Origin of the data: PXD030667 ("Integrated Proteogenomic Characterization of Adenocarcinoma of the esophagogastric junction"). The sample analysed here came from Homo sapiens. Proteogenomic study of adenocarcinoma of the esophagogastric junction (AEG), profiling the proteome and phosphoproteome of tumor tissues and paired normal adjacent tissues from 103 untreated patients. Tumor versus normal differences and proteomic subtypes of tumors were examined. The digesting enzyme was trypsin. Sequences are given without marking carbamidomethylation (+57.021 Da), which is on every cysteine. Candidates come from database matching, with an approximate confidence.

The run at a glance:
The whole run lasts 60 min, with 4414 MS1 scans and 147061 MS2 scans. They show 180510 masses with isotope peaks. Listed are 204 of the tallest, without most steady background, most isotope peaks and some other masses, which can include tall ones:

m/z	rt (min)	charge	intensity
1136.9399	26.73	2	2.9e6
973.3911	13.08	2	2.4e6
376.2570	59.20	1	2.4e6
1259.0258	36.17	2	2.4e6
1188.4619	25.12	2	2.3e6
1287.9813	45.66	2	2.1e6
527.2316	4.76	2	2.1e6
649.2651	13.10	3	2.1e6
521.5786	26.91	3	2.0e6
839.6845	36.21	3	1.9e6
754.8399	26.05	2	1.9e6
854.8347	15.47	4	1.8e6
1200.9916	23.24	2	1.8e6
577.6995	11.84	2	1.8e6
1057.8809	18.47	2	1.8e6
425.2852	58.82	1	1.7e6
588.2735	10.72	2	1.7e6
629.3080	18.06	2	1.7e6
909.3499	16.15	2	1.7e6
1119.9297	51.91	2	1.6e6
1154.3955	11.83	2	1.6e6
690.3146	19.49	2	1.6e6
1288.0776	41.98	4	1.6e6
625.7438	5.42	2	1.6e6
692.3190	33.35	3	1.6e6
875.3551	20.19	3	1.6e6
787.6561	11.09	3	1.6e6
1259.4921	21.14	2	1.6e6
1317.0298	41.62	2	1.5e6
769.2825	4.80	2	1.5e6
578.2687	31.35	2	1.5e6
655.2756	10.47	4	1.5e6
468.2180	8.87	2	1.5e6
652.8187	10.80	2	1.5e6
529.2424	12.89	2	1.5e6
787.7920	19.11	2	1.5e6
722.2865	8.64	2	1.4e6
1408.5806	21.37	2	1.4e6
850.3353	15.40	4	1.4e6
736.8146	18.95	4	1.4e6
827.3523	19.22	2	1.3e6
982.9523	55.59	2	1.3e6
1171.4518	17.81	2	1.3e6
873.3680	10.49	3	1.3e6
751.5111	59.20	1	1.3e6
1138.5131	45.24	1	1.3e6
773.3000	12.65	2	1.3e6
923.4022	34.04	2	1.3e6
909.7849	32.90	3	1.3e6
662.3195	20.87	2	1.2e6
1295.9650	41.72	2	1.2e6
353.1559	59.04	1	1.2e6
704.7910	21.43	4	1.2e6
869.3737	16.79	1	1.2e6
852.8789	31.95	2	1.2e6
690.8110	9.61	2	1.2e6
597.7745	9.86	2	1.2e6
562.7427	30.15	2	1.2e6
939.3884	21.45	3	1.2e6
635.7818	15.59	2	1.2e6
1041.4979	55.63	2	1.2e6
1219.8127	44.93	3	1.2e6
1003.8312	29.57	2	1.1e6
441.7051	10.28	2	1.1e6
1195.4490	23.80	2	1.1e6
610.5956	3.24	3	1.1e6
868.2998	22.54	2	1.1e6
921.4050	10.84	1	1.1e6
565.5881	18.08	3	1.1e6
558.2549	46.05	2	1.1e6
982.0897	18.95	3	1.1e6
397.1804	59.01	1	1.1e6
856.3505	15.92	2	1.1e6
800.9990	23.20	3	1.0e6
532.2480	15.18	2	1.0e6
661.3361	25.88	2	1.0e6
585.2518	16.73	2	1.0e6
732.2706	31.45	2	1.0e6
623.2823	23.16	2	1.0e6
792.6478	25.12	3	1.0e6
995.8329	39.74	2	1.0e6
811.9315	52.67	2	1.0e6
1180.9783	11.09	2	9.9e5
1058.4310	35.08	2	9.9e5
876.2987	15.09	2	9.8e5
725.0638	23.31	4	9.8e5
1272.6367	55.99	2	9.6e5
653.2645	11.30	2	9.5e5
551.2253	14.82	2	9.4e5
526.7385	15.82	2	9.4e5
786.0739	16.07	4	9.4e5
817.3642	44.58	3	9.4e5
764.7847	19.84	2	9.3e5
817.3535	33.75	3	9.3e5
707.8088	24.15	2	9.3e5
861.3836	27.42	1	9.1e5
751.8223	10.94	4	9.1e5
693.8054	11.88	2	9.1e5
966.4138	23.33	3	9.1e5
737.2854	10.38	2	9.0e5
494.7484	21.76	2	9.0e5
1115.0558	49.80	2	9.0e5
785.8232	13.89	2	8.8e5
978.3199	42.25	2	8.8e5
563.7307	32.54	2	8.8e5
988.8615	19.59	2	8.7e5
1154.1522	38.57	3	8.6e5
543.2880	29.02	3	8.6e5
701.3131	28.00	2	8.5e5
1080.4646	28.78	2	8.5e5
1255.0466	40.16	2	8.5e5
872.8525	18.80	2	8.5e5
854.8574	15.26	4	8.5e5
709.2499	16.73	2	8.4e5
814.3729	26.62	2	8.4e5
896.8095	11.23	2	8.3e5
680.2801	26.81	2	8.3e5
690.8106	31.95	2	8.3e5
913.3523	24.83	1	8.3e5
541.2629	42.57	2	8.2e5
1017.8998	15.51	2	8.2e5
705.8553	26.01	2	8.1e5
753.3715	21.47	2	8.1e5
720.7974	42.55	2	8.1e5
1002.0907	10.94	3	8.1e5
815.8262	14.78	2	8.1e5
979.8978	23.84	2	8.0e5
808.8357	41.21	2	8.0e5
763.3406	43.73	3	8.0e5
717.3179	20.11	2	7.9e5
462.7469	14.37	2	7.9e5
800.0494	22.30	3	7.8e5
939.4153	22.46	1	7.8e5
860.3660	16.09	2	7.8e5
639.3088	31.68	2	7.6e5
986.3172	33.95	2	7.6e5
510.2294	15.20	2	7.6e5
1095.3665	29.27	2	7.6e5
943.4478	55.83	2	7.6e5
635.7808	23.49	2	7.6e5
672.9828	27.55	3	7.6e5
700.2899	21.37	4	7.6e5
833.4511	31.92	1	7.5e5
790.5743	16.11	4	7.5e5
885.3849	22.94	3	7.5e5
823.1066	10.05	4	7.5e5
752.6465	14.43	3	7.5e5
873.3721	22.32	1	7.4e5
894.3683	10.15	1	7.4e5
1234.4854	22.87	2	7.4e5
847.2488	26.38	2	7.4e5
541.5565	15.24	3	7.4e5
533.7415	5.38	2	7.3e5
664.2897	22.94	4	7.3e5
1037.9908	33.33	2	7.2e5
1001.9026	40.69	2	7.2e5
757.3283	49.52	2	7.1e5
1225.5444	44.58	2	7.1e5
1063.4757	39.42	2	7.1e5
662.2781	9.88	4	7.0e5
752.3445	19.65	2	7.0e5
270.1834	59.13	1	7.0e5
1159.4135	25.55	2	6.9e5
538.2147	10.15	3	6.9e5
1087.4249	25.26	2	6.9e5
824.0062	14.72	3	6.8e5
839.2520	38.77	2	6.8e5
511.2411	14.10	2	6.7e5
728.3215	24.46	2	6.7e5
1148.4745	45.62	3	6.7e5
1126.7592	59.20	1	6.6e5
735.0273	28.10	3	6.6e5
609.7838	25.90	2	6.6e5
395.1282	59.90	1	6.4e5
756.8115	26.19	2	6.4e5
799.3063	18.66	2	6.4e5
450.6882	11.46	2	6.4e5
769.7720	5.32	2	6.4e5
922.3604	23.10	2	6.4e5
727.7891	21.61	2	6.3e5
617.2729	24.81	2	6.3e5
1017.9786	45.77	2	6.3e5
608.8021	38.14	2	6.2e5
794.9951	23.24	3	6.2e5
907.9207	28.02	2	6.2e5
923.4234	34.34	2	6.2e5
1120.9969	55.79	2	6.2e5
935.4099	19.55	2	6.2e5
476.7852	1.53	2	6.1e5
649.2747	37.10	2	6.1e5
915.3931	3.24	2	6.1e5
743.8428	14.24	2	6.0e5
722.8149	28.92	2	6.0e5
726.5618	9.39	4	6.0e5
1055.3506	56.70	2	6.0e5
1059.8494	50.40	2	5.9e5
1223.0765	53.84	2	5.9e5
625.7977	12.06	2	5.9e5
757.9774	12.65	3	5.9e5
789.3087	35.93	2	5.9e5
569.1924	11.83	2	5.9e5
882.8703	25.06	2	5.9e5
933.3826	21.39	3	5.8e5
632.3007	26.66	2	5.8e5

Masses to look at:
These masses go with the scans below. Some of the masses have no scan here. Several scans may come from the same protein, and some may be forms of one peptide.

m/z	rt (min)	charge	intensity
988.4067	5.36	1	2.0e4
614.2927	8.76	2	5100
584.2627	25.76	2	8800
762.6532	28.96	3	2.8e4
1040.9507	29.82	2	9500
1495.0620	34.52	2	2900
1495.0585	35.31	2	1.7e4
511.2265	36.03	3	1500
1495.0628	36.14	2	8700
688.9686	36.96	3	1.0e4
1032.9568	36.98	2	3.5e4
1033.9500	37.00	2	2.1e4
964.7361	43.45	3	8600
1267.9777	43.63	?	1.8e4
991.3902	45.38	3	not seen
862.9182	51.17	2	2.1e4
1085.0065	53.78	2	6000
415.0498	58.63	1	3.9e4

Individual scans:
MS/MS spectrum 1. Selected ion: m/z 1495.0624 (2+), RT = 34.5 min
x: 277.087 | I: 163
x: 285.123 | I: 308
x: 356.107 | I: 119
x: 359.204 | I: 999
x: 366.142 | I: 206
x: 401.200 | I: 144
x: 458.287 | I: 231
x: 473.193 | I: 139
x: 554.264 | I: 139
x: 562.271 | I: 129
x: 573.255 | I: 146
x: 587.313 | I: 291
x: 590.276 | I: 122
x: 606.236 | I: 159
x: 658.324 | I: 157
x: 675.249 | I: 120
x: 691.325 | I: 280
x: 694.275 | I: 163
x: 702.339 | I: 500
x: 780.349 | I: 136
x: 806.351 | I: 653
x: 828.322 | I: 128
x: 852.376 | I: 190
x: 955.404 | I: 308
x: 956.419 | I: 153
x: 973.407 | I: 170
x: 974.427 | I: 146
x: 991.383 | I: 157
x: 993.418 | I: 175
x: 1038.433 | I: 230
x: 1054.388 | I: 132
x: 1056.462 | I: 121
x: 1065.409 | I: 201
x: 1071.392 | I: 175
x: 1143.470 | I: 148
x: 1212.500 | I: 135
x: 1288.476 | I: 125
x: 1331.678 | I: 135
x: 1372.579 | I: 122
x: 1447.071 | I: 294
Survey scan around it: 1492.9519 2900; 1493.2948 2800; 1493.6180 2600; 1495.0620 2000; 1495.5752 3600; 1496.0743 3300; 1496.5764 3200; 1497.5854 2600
Top hit: SISQSSTDSYSSAASY[+79.9663]TDS[+79.9663]SDDEVSPR
Estimated confidence: 20%
Competing matches: SISQSSTDSYSSAAS[+79.9663]YTDS[+79.9663]SDDEVSPR - 15%; SISQSSTDSYSSAASY[+79.9663]TDSS[+79.9663]DDEVSPR - 10%; SISQSSTDSYSS[+79.9663]AASYTDS[+79.9663]SDDEVSPR - 10%
These differ only in where the modification sits.
Annotated peaks (first sequence): 359.20 -> y3 | 806.35 -> b8 | 702.34 -> y6 | 587.31 -> y5 | 691.33 -> b7 | 1038.43 -> b10-H2O | 1071.39 -> y9 | 973.41 -> y9-H3PO4 | 1143.47 -> b11 | 573.26 -> b6-NH3 | 1212.50 -> b12-H2O | 590.28 -> b6 | 1372.58 -> b14

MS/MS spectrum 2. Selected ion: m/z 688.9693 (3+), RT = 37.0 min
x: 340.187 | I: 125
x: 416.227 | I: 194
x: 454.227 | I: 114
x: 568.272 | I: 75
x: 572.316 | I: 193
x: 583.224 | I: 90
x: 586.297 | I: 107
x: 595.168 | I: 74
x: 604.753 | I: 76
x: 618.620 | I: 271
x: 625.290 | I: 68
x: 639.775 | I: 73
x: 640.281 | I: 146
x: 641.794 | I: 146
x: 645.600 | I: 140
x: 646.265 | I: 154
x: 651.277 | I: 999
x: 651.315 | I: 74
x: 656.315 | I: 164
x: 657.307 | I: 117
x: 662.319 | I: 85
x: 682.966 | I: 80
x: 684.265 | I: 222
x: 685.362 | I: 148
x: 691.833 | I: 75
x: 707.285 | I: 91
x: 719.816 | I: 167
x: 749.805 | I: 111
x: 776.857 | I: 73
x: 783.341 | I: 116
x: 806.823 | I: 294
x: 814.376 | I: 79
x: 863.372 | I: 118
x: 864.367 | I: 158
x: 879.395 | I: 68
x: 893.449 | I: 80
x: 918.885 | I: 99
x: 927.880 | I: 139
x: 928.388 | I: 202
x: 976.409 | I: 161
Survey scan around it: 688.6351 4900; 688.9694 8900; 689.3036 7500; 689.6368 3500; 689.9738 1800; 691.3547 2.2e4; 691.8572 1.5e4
Top hit: IPEINSSDMSAHVTS[+79.9663]PSGR
Estimated confidence: 98%
Competing matches: -
Annotated peaks: 651.28 -> y18+++ | 806.82 -> y15++ | 684.27 -> y6 | 928.39 -> y17++ iso1 | 416.23 -> y4 | 656.32 -> prec-H3PO4+++ | 976.41 -> y18++ | 685.36 -> y7-H3PO4 | 641.79 -> b12++ | 927.88 -> y17++ | 340.19 -> b3 | 863.37 -> y16++ | 657.31 -> y13-H3PO4++ | 783.34 -> y7 | 749.81 -> y14++ | 586.30 -> y6-H3PO4 | 918.89 -> y17-H2O++ | 583.22 -> y5 | 893.45 -> y9-H3PO4 | 682.97 -> prec-H2O+++ | 814.38 -> y16-H3PO4++

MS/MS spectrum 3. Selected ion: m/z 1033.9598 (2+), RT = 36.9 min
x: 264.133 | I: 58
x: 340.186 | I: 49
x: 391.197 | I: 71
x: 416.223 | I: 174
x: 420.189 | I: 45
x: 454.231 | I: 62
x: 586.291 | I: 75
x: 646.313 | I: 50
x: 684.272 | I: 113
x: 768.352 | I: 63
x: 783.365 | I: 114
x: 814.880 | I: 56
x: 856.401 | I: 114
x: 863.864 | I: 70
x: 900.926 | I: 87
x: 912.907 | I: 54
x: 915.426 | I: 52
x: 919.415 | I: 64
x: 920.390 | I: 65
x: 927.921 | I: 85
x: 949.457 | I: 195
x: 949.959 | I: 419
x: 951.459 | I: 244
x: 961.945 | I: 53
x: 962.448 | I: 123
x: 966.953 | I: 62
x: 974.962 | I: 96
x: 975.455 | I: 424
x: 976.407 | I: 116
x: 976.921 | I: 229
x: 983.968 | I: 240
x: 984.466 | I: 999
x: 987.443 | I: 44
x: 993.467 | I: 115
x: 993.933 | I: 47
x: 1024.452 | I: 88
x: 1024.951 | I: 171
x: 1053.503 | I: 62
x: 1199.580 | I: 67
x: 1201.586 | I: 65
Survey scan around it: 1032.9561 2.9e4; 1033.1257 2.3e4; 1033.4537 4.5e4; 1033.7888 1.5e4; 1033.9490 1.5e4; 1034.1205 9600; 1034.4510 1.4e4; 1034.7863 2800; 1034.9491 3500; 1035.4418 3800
Top hit: IPEINSSDMSAHVTS[+79.9663]PSGR selected as M+2
Estimated confidence: 75%
Competing matches: IPEINSSDMSAHVT[+79.9663]SPSGR selected as M+2 - 10%
These differ only in where the modification sits.
Annotated peaks (first sequence): 984.47 -> prec-H3PO4++ iso1 | 983.97 -> prec-H3PO4++ | 416.22 -> y4 | 976.41 -> y18++ | 856.40 -> b8 | 684.27 -> y6 | 586.29 -> y6-H3PO4 | 920.39 -> y8 | 340.19 -> b3 | 987.44 -> b9

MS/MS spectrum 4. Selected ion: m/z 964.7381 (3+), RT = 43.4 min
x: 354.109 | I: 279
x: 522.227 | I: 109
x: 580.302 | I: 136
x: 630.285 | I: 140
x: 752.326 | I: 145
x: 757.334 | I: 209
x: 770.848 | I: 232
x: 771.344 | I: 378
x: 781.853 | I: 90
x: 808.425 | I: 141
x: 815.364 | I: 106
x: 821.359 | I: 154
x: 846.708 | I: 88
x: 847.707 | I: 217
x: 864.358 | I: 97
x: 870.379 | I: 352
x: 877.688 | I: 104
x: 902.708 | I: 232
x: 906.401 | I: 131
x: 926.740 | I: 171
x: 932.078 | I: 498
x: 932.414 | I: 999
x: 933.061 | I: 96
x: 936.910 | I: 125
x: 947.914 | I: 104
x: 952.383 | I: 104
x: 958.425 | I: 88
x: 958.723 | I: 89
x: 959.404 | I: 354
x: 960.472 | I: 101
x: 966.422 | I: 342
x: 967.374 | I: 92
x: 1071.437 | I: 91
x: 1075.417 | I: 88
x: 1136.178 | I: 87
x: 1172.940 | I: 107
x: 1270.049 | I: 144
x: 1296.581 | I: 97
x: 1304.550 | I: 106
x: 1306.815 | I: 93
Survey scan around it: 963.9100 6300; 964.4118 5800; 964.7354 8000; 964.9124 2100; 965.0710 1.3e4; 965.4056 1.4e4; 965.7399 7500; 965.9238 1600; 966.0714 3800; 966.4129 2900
Top hit: SVS[+79.9663]PVQDLDDDTPPSPAHSDMPYDAR
Estimated confidence: 55%
Competing matches: S[+79.9663]VSPVQDLDDDTPPSPAHSDMPYDAR - 30%
These differ only in where the modification sits.
Annotated peaks (first sequence): 932.41 -> prec-H3PO4+++ iso1 | 932.08 -> prec-H3PO4+++ | 771.34 -> y14++ iso1 | 870.38 -> y16-NH3++ | 354.11 -> b3 | 770.85 -> y14++ | 902.71 -> y24+++ | 821.36 -> y15++ | 752.33 -> y6 | 1270.05 -> y23++ | 808.43 -> b8-H3PO4 | 630.29 -> y11++ | 580.30 -> b6-H3PO4 | 906.40 -> b8 | 1304.55 -> y24-H3PO4++ | 958.72 -> prec-H2O+++

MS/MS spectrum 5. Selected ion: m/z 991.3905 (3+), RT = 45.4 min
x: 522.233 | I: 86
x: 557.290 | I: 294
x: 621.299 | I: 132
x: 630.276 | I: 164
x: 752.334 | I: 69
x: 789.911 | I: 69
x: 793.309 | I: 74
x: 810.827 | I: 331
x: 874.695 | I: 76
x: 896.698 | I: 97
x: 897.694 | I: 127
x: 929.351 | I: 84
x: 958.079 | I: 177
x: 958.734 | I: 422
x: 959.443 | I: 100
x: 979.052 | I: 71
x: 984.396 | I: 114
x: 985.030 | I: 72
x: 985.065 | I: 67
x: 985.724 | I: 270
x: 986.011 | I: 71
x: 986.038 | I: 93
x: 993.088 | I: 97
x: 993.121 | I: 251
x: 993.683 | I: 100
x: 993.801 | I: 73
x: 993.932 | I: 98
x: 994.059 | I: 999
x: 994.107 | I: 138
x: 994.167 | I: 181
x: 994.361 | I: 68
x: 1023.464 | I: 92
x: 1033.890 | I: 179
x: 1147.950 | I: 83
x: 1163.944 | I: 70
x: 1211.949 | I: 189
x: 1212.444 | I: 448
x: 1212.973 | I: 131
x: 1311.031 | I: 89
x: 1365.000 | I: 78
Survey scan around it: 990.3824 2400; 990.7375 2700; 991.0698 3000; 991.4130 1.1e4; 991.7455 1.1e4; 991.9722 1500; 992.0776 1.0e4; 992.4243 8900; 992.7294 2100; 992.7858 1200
Top hit: SVS[+79.9663]PVQDLDDDTPPS[+79.9663]PAHSDMPYDAR
Estimated confidence: 60%
Competing matches: S[+79.9663]VSPVQDLDDDTPPS[+79.9663]PAHSDMPYDAR - 20%; SVS[+79.9663]PVQDLDDDTPPSPAHS[+79.9663]DMPYDAR - 5%
These differ only in where the modification sits.
Annotated peaks (first sequence): 958.73 -> prec-H3PO4+++ | 810.83 -> y14++ | 985.72 -> prec-NH3+++ | 1033.89 -> y18++ | 630.28 -> y11++ | 621.30 -> y5 | 1147.95 -> y20++ | 793.31 -> b7 | 752.33 -> y6

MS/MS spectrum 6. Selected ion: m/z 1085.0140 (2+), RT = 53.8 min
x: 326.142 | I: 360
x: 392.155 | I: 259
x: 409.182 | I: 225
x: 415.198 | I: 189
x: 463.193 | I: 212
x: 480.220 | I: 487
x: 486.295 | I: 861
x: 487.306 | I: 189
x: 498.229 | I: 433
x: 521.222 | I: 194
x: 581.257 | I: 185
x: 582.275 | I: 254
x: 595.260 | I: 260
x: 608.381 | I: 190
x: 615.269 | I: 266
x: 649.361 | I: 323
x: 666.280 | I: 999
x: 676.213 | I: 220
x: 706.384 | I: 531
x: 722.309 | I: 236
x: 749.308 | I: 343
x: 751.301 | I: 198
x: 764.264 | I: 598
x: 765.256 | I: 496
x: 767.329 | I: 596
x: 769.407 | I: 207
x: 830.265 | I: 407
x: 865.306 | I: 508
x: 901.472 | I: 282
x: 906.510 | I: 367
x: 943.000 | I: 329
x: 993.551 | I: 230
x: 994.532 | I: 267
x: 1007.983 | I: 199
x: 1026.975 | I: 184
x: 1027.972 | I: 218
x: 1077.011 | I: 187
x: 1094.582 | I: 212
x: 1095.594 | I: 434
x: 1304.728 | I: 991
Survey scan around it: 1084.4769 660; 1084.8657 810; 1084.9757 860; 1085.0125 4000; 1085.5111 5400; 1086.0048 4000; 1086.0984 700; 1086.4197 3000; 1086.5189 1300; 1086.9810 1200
Top hit: ADT[+79.9663]PNNATPITSSLGYPTLR
Estimated confidence: 98%
Competing matches: -
Annotated peaks: 666.28 -> b7-H3PO4 | 1304.73 -> y12 | 486.30 -> y4 | 764.26 -> b7 | 767.33 -> b8-H3PO4 | 706.38 -> y6 | 865.31 -> b8 | 498.23 -> int. PNNAT | 906.51 -> y8 | 326.14 -> int. PNN | 943.00 -> y18-H3PO4++ | 649.36 -> y5 | 901.47 -> y17++ | 993.55 -> y9 | 1094.58 -> y10

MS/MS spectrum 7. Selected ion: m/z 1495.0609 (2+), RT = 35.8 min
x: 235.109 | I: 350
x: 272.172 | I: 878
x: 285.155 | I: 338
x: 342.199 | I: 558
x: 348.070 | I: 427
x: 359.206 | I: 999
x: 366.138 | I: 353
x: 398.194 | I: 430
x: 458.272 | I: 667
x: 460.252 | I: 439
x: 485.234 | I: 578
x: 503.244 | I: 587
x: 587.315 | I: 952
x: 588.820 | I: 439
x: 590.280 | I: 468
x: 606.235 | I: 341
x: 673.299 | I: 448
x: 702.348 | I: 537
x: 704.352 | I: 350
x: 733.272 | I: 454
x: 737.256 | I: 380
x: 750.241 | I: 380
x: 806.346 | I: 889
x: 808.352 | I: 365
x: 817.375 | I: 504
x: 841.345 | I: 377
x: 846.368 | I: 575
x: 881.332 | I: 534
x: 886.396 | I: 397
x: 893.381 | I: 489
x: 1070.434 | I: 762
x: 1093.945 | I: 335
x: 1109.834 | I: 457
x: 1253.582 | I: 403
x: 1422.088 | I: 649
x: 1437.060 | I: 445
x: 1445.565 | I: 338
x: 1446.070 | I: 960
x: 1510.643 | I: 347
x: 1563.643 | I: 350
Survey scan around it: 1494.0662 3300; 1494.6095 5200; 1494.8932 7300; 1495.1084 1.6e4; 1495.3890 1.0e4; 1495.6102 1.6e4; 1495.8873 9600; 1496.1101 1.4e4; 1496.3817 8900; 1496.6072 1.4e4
Top hit: SISQSSTDSYS[+79.9663]SAASYTDS[+79.9663]SDDEVSPR
Estimated confidence: 10%
Competing matches: SISQSSTDSYS[+79.9663]SAASYTDSS[+79.9663]DDEVSPR - 10%; SISQSSTDSYS[+79.9663]SAASYT[+79.9663]DSSDDEVSPR - 5%; SISQSSTDSYSS[+79.9663]AASYTDS[+79.9663]SDDEVSPR - 5%
These differ only in where the modification sits.
Annotated peaks (first sequence): 359.21 -> y3 | 1446.07 -> prec-H3PO4++ | 587.32 -> y5 | 806.35 -> b8 | 272.17 -> y2 | 458.27 -> y4 | 503.24 -> b5 | 485.23 -> b5-H2O | 702.35 -> y6 | 817.38 -> y7 | 893.38 -> b9 | 590.28 -> b6 | 886.40 -> y8-H2O | 1510.64 -> y14-H3PO4

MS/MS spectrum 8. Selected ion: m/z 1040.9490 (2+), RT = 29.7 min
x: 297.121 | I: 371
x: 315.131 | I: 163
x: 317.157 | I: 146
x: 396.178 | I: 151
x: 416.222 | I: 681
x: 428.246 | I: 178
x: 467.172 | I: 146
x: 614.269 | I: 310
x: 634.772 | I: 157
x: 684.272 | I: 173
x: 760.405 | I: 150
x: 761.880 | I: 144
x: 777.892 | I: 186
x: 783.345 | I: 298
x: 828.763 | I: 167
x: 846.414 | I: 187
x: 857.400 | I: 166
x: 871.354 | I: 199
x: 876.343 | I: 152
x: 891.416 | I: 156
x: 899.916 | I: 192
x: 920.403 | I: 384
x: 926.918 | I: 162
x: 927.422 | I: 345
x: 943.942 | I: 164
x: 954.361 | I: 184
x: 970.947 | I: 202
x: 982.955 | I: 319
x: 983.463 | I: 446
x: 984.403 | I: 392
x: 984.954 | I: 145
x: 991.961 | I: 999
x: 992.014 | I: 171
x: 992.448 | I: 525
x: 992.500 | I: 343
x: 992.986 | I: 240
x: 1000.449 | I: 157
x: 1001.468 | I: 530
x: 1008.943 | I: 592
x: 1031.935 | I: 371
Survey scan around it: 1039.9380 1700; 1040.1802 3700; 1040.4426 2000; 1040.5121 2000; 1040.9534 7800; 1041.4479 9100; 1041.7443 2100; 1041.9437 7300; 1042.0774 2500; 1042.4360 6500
Against scan 2, the neutral mass is about 16.00 Da heavier. Recurring here: scan 2's y4, y6 and y7. Moved by the same mass, divided by the ion's charge: scan 2's y16++ to 871.35, y18++ to 984.40.
Top hit: IPEINSSDM[+15.9949]SAHVTS[+79.9663]PSGR
Estimated confidence: 85%
Competing matches: -
Annotated peaks: 991.96 -> prec-H3PO4++ | 416.22 -> y4 | 984.40 -> y18++ | 920.40 -> y8 | 1031.94 -> prec-H2O++ | 783.35 -> y7 | 871.35 -> y16++ | 684.27 -> y6

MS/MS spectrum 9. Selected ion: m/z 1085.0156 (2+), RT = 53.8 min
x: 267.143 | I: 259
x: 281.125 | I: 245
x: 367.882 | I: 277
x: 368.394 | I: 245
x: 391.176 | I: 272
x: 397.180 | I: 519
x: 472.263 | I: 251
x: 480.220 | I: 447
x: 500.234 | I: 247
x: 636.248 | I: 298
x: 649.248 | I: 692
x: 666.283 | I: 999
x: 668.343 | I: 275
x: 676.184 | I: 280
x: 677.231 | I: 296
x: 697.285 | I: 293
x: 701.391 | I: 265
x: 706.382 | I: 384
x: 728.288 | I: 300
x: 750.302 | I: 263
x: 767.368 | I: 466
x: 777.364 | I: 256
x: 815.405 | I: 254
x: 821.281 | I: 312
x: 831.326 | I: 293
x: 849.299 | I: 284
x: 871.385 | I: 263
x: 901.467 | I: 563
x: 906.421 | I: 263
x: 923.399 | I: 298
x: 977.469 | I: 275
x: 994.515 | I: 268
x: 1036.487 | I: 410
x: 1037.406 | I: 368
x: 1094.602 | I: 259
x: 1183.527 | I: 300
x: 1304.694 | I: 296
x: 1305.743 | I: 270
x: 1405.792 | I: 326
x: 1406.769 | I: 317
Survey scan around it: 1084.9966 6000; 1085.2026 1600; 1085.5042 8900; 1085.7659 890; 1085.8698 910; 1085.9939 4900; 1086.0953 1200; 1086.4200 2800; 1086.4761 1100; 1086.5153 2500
The same precursor as scan 6 and at about the same time. The peaks in common include scan 6's y6, y10 and y17++.
Top hit: ADT[+79.9663]PNNATPITSSLGYPTLR
Estimated confidence: 55%
Competing matches: -
Annotated peaks: 666.28 -> b7-H3PO4 | 901.47 -> y17++ | 397.18 -> int. PNNA | 706.38 -> y6 | 1405.79 -> y13 | 676.18 -> b6-NH3 | 977.47 -> b10-H3PO4 | 1094.60 -> y10

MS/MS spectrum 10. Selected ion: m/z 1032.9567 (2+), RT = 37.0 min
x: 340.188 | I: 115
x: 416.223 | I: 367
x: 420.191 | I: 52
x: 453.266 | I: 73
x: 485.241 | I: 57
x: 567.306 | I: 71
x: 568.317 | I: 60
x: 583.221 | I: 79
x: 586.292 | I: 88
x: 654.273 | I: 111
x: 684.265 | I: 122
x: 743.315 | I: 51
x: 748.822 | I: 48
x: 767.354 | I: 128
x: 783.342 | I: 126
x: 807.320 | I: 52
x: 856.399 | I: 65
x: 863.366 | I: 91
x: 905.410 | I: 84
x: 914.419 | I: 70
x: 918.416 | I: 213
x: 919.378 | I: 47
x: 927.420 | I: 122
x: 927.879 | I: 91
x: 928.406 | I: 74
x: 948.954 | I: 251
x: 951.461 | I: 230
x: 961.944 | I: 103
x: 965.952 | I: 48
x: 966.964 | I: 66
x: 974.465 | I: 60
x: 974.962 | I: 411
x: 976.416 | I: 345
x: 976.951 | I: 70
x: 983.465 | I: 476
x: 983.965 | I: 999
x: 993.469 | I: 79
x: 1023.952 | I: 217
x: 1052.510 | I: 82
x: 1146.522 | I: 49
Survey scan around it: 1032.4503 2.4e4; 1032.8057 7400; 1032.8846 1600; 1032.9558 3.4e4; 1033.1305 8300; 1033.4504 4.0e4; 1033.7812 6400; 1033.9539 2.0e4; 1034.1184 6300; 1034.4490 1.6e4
The same neutral mass as scan 2, at another charge and at about the same time. Shared peaks include scan 2's b3, y4, y5, y6, y7, y16++, y17++ and y18++.
Top hit: IPEINSSDMSAHVTS[+79.9663]PSGR
Estimated confidence: 98%
Competing matches: -
Annotated peaks: 983.97 -> prec-H3PO4++ | 416.22 -> y4 | 976.42 -> y18++ | 1023.95 -> prec-H2O++ | 783.34 -> y7 | 927.42 -> y18-H3PO4++ | 684.27 -> y6 | 340.19 -> b3 | 927.88 -> y17++ | 863.37 -> y16++ | 586.29 -> y6-H3PO4 | 583.22 -> y5 | 453.27 -> b4 | 567.31 -> b5 | 856.40 -> b8 | 485.24 -> y5-H3PO4 | 919.38 -> y17-NH3++

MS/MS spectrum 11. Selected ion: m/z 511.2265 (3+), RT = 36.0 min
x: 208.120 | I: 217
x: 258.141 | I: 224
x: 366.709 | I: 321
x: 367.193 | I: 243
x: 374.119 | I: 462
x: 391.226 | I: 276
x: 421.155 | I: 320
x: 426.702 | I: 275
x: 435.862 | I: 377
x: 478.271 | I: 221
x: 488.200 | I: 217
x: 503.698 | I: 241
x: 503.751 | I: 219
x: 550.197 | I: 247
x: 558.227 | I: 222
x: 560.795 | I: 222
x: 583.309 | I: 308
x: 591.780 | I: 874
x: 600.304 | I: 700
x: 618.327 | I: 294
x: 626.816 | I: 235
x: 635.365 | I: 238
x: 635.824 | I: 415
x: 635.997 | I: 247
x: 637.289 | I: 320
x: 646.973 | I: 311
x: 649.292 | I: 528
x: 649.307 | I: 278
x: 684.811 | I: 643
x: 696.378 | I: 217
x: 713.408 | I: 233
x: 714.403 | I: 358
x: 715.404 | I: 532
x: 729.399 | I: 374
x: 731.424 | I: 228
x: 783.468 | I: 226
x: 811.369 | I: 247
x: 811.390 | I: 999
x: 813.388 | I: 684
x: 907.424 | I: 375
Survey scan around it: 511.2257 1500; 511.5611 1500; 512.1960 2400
Top hit: YADEEIPRS[+79.9663]PFK
Estimated confidence: 99%
Competing matches: -
Annotated peaks: 811.39 -> y6 | 591.78 -> y9++ | 600.30 -> y10-H3PO4++ | 684.81 -> y11++ | 649.29 -> y10++ | 374.12 -> int. DEE | 635.82 -> y11-H3PO4++ | 421.16 -> int. PRS[+79.9663] | 391.23 -> y3 | 713.41 -> y6-H3PO4 | 558.23 -> y4 | 478.27 -> y8-H3PO4++

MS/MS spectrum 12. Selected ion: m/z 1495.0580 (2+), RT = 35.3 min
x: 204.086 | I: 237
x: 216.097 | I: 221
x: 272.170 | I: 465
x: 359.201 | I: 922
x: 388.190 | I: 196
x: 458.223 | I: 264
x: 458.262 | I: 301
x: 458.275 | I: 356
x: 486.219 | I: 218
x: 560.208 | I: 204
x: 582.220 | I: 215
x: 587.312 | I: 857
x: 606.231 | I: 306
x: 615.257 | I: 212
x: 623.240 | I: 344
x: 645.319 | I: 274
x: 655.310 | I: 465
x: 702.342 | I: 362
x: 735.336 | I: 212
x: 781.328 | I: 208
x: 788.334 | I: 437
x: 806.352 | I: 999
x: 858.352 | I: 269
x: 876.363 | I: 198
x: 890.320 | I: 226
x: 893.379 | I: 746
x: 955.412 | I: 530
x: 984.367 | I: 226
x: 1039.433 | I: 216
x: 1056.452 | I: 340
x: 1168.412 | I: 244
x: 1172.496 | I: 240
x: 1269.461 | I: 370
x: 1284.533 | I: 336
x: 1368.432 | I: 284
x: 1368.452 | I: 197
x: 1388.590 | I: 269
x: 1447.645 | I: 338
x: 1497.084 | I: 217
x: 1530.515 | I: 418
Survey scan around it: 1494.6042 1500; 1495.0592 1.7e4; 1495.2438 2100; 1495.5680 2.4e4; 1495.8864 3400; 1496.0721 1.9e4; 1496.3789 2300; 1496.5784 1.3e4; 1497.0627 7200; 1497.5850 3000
Top hit: SISQSSTDSYSSAASYTDS[+79.9663]S[+79.9663]DDEVSPR
Estimated confidence: 85%
Competing matches: -
Annotated peaks: 806.35 -> b8 | 359.20 -> y3 | 587.31 -> y5 | 893.38 -> b9 | 272.17 -> y2 | 788.33 -> b8-H2O | 1530.52 -> y12 | 1269.46 -> y11-H3PO4 | 702.34 -> y6 | 458.28 -> y4 | 1056.45 -> b10 | 1284.53 -> b13-NH3 | 1168.41 -> y10-H3PO4 | 984.37 -> y8 | 216.10 -> int. SQ | 486.22 -> b5-NH3 | 1039.43 -> b10-NH3 | 876.36 -> b9-NH3

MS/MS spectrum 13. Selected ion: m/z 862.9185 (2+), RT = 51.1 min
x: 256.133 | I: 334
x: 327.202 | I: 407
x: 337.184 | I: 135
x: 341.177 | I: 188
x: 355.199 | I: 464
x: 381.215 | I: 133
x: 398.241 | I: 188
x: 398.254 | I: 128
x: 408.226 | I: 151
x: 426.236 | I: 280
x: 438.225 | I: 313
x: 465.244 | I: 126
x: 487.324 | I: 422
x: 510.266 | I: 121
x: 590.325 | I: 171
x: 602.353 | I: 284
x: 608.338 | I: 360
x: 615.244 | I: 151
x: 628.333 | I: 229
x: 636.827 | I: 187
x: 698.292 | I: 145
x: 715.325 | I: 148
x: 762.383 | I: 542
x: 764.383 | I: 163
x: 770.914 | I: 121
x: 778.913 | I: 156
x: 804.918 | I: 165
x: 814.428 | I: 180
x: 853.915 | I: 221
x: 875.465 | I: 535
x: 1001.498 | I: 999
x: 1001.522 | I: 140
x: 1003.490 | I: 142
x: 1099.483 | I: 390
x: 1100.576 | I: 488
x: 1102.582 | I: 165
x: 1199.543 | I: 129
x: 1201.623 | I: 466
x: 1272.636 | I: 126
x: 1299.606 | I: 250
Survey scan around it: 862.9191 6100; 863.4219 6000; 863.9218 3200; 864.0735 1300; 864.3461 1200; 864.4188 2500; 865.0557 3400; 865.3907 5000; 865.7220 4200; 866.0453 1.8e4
Top hit: APSVATVGS[+79.9663]ICDLNLK
Estimated confidence: 99%
Competing matches: -
Annotated peaks: 762.38 -> y6 | 875.47 -> y7 | 1100.58 -> y10-H3PO4 | 1201.62 -> y11-H3PO4 | 355.20 -> b4 | 487.32 -> y4 | 327.20 -> a4 | 1099.48 -> y9 | 608.34 -> b7-H2O | 602.35 -> y5 | 426.24 -> b5 | 1299.61 -> y11 | 853.92 -> prec-H2O++ | 398.24 -> a5 | 408.23 -> b5-H2O | 337.18 -> b4-H2O

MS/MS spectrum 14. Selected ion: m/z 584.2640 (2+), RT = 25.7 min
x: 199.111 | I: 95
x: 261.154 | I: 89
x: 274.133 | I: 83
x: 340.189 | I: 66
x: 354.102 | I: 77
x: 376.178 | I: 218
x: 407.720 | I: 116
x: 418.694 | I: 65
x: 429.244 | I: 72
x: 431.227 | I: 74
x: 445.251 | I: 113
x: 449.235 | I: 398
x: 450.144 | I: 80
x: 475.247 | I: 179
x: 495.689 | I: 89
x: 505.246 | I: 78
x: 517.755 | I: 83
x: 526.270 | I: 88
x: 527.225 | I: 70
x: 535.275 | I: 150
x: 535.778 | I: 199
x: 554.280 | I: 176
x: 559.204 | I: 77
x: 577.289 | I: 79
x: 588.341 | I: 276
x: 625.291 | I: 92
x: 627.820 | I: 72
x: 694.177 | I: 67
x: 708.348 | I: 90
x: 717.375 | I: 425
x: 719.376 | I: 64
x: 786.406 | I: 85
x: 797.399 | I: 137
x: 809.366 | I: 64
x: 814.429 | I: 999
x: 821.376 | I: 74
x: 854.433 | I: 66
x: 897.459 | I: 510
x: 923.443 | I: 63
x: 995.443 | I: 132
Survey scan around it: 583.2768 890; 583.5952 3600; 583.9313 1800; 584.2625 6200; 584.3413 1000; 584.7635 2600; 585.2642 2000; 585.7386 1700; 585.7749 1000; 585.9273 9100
Top hit: TAT[+79.9663]PEIVDNK
Estimated confidence: 99%
Competing matches: -
Annotated peaks: 814.43 -> y7 | 897.46 -> y8-H3PO4 | 717.38 -> y6 | 449.24 -> y8-H3PO4++ | 588.34 -> y5 | 376.18 -> y3 | 535.78 -> prec-H3PO4++ iso1 | 475.25 -> y4 | 554.28 -> int. PEIVD | 535.28 -> prec-H3PO4++ | 797.40 -> y7-NH3 | 995.44 -> y8 | 407.72 -> y7++ | 261.15 -> y2 | 354.10 -> b3 | 923.44 -> b9-H3PO4

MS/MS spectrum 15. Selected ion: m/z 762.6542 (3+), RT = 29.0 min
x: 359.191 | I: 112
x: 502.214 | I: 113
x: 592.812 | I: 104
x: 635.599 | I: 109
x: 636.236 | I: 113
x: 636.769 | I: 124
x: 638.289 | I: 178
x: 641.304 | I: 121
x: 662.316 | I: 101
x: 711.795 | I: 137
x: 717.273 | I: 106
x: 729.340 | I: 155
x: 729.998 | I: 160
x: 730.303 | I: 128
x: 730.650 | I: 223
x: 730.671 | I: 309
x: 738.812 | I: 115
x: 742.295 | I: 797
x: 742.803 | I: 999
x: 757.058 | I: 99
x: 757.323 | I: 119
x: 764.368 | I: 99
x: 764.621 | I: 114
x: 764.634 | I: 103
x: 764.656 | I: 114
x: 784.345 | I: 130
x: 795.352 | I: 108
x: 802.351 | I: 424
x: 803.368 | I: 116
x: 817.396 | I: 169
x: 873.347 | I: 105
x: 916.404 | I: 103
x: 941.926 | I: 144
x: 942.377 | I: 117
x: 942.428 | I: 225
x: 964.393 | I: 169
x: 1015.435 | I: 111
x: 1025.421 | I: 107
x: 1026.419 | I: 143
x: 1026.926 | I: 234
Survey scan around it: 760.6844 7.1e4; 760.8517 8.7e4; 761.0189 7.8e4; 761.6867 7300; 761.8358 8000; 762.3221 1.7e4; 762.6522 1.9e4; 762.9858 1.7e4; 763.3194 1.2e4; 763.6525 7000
Top hit: VHS[+79.9663]PSGAVEECHVSELEPDK
Estimated confidence: 85%
Competing matches: -
Annotated peaks: 942.43 -> y17++ iso1 | 817.40 -> y7 | 964.39 -> b17++ | 730.00 -> prec-H3PO4+++ | 941.93 -> y17++ | 636.77 -> b12-H3PO4++ | 359.19 -> y3 | 1025.42 -> y18++

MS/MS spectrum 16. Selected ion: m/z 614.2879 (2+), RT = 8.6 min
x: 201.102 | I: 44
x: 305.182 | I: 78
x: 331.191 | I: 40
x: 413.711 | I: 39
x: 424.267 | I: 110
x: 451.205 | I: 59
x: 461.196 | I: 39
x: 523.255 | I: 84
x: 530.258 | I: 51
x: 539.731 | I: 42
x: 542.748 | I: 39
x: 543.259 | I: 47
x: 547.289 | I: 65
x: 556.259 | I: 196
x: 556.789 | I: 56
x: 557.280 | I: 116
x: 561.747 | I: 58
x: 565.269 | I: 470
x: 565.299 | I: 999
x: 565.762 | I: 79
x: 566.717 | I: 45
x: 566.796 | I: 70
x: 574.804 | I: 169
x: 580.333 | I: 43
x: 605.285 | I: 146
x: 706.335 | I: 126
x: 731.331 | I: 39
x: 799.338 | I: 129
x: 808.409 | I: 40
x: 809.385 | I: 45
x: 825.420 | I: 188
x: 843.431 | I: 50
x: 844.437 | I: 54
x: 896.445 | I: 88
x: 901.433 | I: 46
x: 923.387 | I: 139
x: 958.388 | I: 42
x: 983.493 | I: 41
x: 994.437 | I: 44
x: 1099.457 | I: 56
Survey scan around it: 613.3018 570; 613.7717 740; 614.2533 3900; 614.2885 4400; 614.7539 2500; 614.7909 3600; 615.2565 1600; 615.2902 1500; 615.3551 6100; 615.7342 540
Top hit: IRAT[+79.9663]QTGDASK
Estimated confidence: 95%
Competing matches: -
Annotated peaks: 565.30 -> prec-H3PO4++ | 825.42 -> b8-H3PO4 | 605.29 -> prec-H2O++ | 706.34 -> y7 | 424.27 -> b4-H3PO4 | 305.18 -> y3 | 994.44 -> b9 | 958.39 -> y9 | 983.49 -> b10-H3PO4

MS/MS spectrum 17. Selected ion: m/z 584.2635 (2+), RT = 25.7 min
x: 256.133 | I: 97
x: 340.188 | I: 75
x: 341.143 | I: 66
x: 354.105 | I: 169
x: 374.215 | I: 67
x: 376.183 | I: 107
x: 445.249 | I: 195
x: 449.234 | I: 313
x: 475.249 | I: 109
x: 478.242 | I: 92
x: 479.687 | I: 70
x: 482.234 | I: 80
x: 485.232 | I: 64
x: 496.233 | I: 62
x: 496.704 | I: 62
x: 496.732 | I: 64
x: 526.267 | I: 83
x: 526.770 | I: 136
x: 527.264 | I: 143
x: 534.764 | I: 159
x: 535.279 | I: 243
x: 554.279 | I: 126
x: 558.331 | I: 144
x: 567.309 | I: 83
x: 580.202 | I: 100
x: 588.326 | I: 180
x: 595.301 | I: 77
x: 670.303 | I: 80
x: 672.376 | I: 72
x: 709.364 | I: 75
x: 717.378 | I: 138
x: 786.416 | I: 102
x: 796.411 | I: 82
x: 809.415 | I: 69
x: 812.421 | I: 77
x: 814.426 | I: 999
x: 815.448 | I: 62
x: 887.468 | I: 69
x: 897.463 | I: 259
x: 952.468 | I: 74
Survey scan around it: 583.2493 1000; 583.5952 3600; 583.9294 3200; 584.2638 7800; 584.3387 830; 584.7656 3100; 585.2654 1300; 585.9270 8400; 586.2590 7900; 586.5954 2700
Same precursor as scan 14 and at about the same time. Shared peaks include that scan's b3, y3, y4, y6 and y7.
Top hit: TAT[+79.9663]PEIVDNK
Estimated confidence: 95%
Competing matches: T[+79.9663]ATPEIVDNK - 5%
These differ only in where the modification sits.
Annotated peaks (first sequence): 814.43 -> y7 | 449.23 -> y8-H3PO4++ | 897.46 -> y8-H3PO4 | 535.28 -> prec-H3PO4++ | 588.33 -> y5 | 354.11 -> b3 | 717.38 -> y6 | 554.28 -> int. PEIVD | 475.25 -> y4 | 376.18 -> y3 | 580.20 -> b5 | 256.13 -> b3-H3PO4 | 796.41 -> y7-H2O | 482.23 -> b5-H3PO4 | 595.30 -> b6-H3PO4 | 340.19 -> int. PEI | 809.42 -> b8-H3PO4

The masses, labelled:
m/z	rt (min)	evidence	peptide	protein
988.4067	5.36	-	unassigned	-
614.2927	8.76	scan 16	IRAT[+79.9663]QTGDASK	FLNB
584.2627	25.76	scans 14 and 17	TAT[+79.9663]PEIVDNK	FLNB
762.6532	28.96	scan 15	VHS[+79.9663]PSGAVEECHVSELEPDK	FLNB
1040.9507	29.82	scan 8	IPEINSSDM[+15.9949]SAHVTS[+79.9663]PSGR	FLNB
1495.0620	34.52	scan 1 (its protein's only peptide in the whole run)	SISQSSTDSYSSAASY[+79.9663]TDS[+79.9663]SDDEVSPR (only a guess)	AHCYL1, if the peptide is right (rests on one peptide)
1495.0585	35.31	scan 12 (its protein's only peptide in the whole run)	SISQSSTDSYSSAASYTDS[+79.9663]S[+79.9663]DDEVSPR	AHCYL1 (rests on one peptide)
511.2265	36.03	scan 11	YADEEIPRS[+79.9663]PFK	FLNB
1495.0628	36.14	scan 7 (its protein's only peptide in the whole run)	SISQSSTDSYS[+79.9663]SAASYTDS[+79.9663]SDDEVSPR (only a guess)	AHCYL1, if the peptide is right (rests on one peptide)
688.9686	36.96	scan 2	IPEINSSDMSAHVTS[+79.9663]PSGR	FLNB
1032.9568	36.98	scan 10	IPEINSSDMSAHVTS[+79.9663]PSGR	FLNB
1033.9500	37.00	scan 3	IPEINSSDMSAHVTS[+79.9663]PSGR selected as M+2 (site uncertain)	FLNB
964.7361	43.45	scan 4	SVS[+79.9663]PVQDLDDDTPPSPAHSDMPYDAR (site uncertain)	FOXN3
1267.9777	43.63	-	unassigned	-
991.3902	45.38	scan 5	SVS[+79.9663]PVQDLDDDTPPS[+79.9663]PAHSDMPYDAR (site uncertain)	FOXN3
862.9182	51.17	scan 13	APSVATVGS[+79.9663]ICDLNLK	FLNB
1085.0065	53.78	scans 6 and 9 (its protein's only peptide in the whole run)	ADT[+79.9663]PNNATPITSSLGYPTLR	RYK (rests on one peptide)
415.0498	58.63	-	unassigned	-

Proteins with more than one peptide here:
- Scans 2, 3, 8, 10, 11, 13, 14, 15, 16 and 17: 6 peptides of Filamin-B (FLNB, O75369). These scans cover residues 1497-1508, 1606-1616, 1771-1780, 2105-2139 and 2323-2342 of its 2602 residues.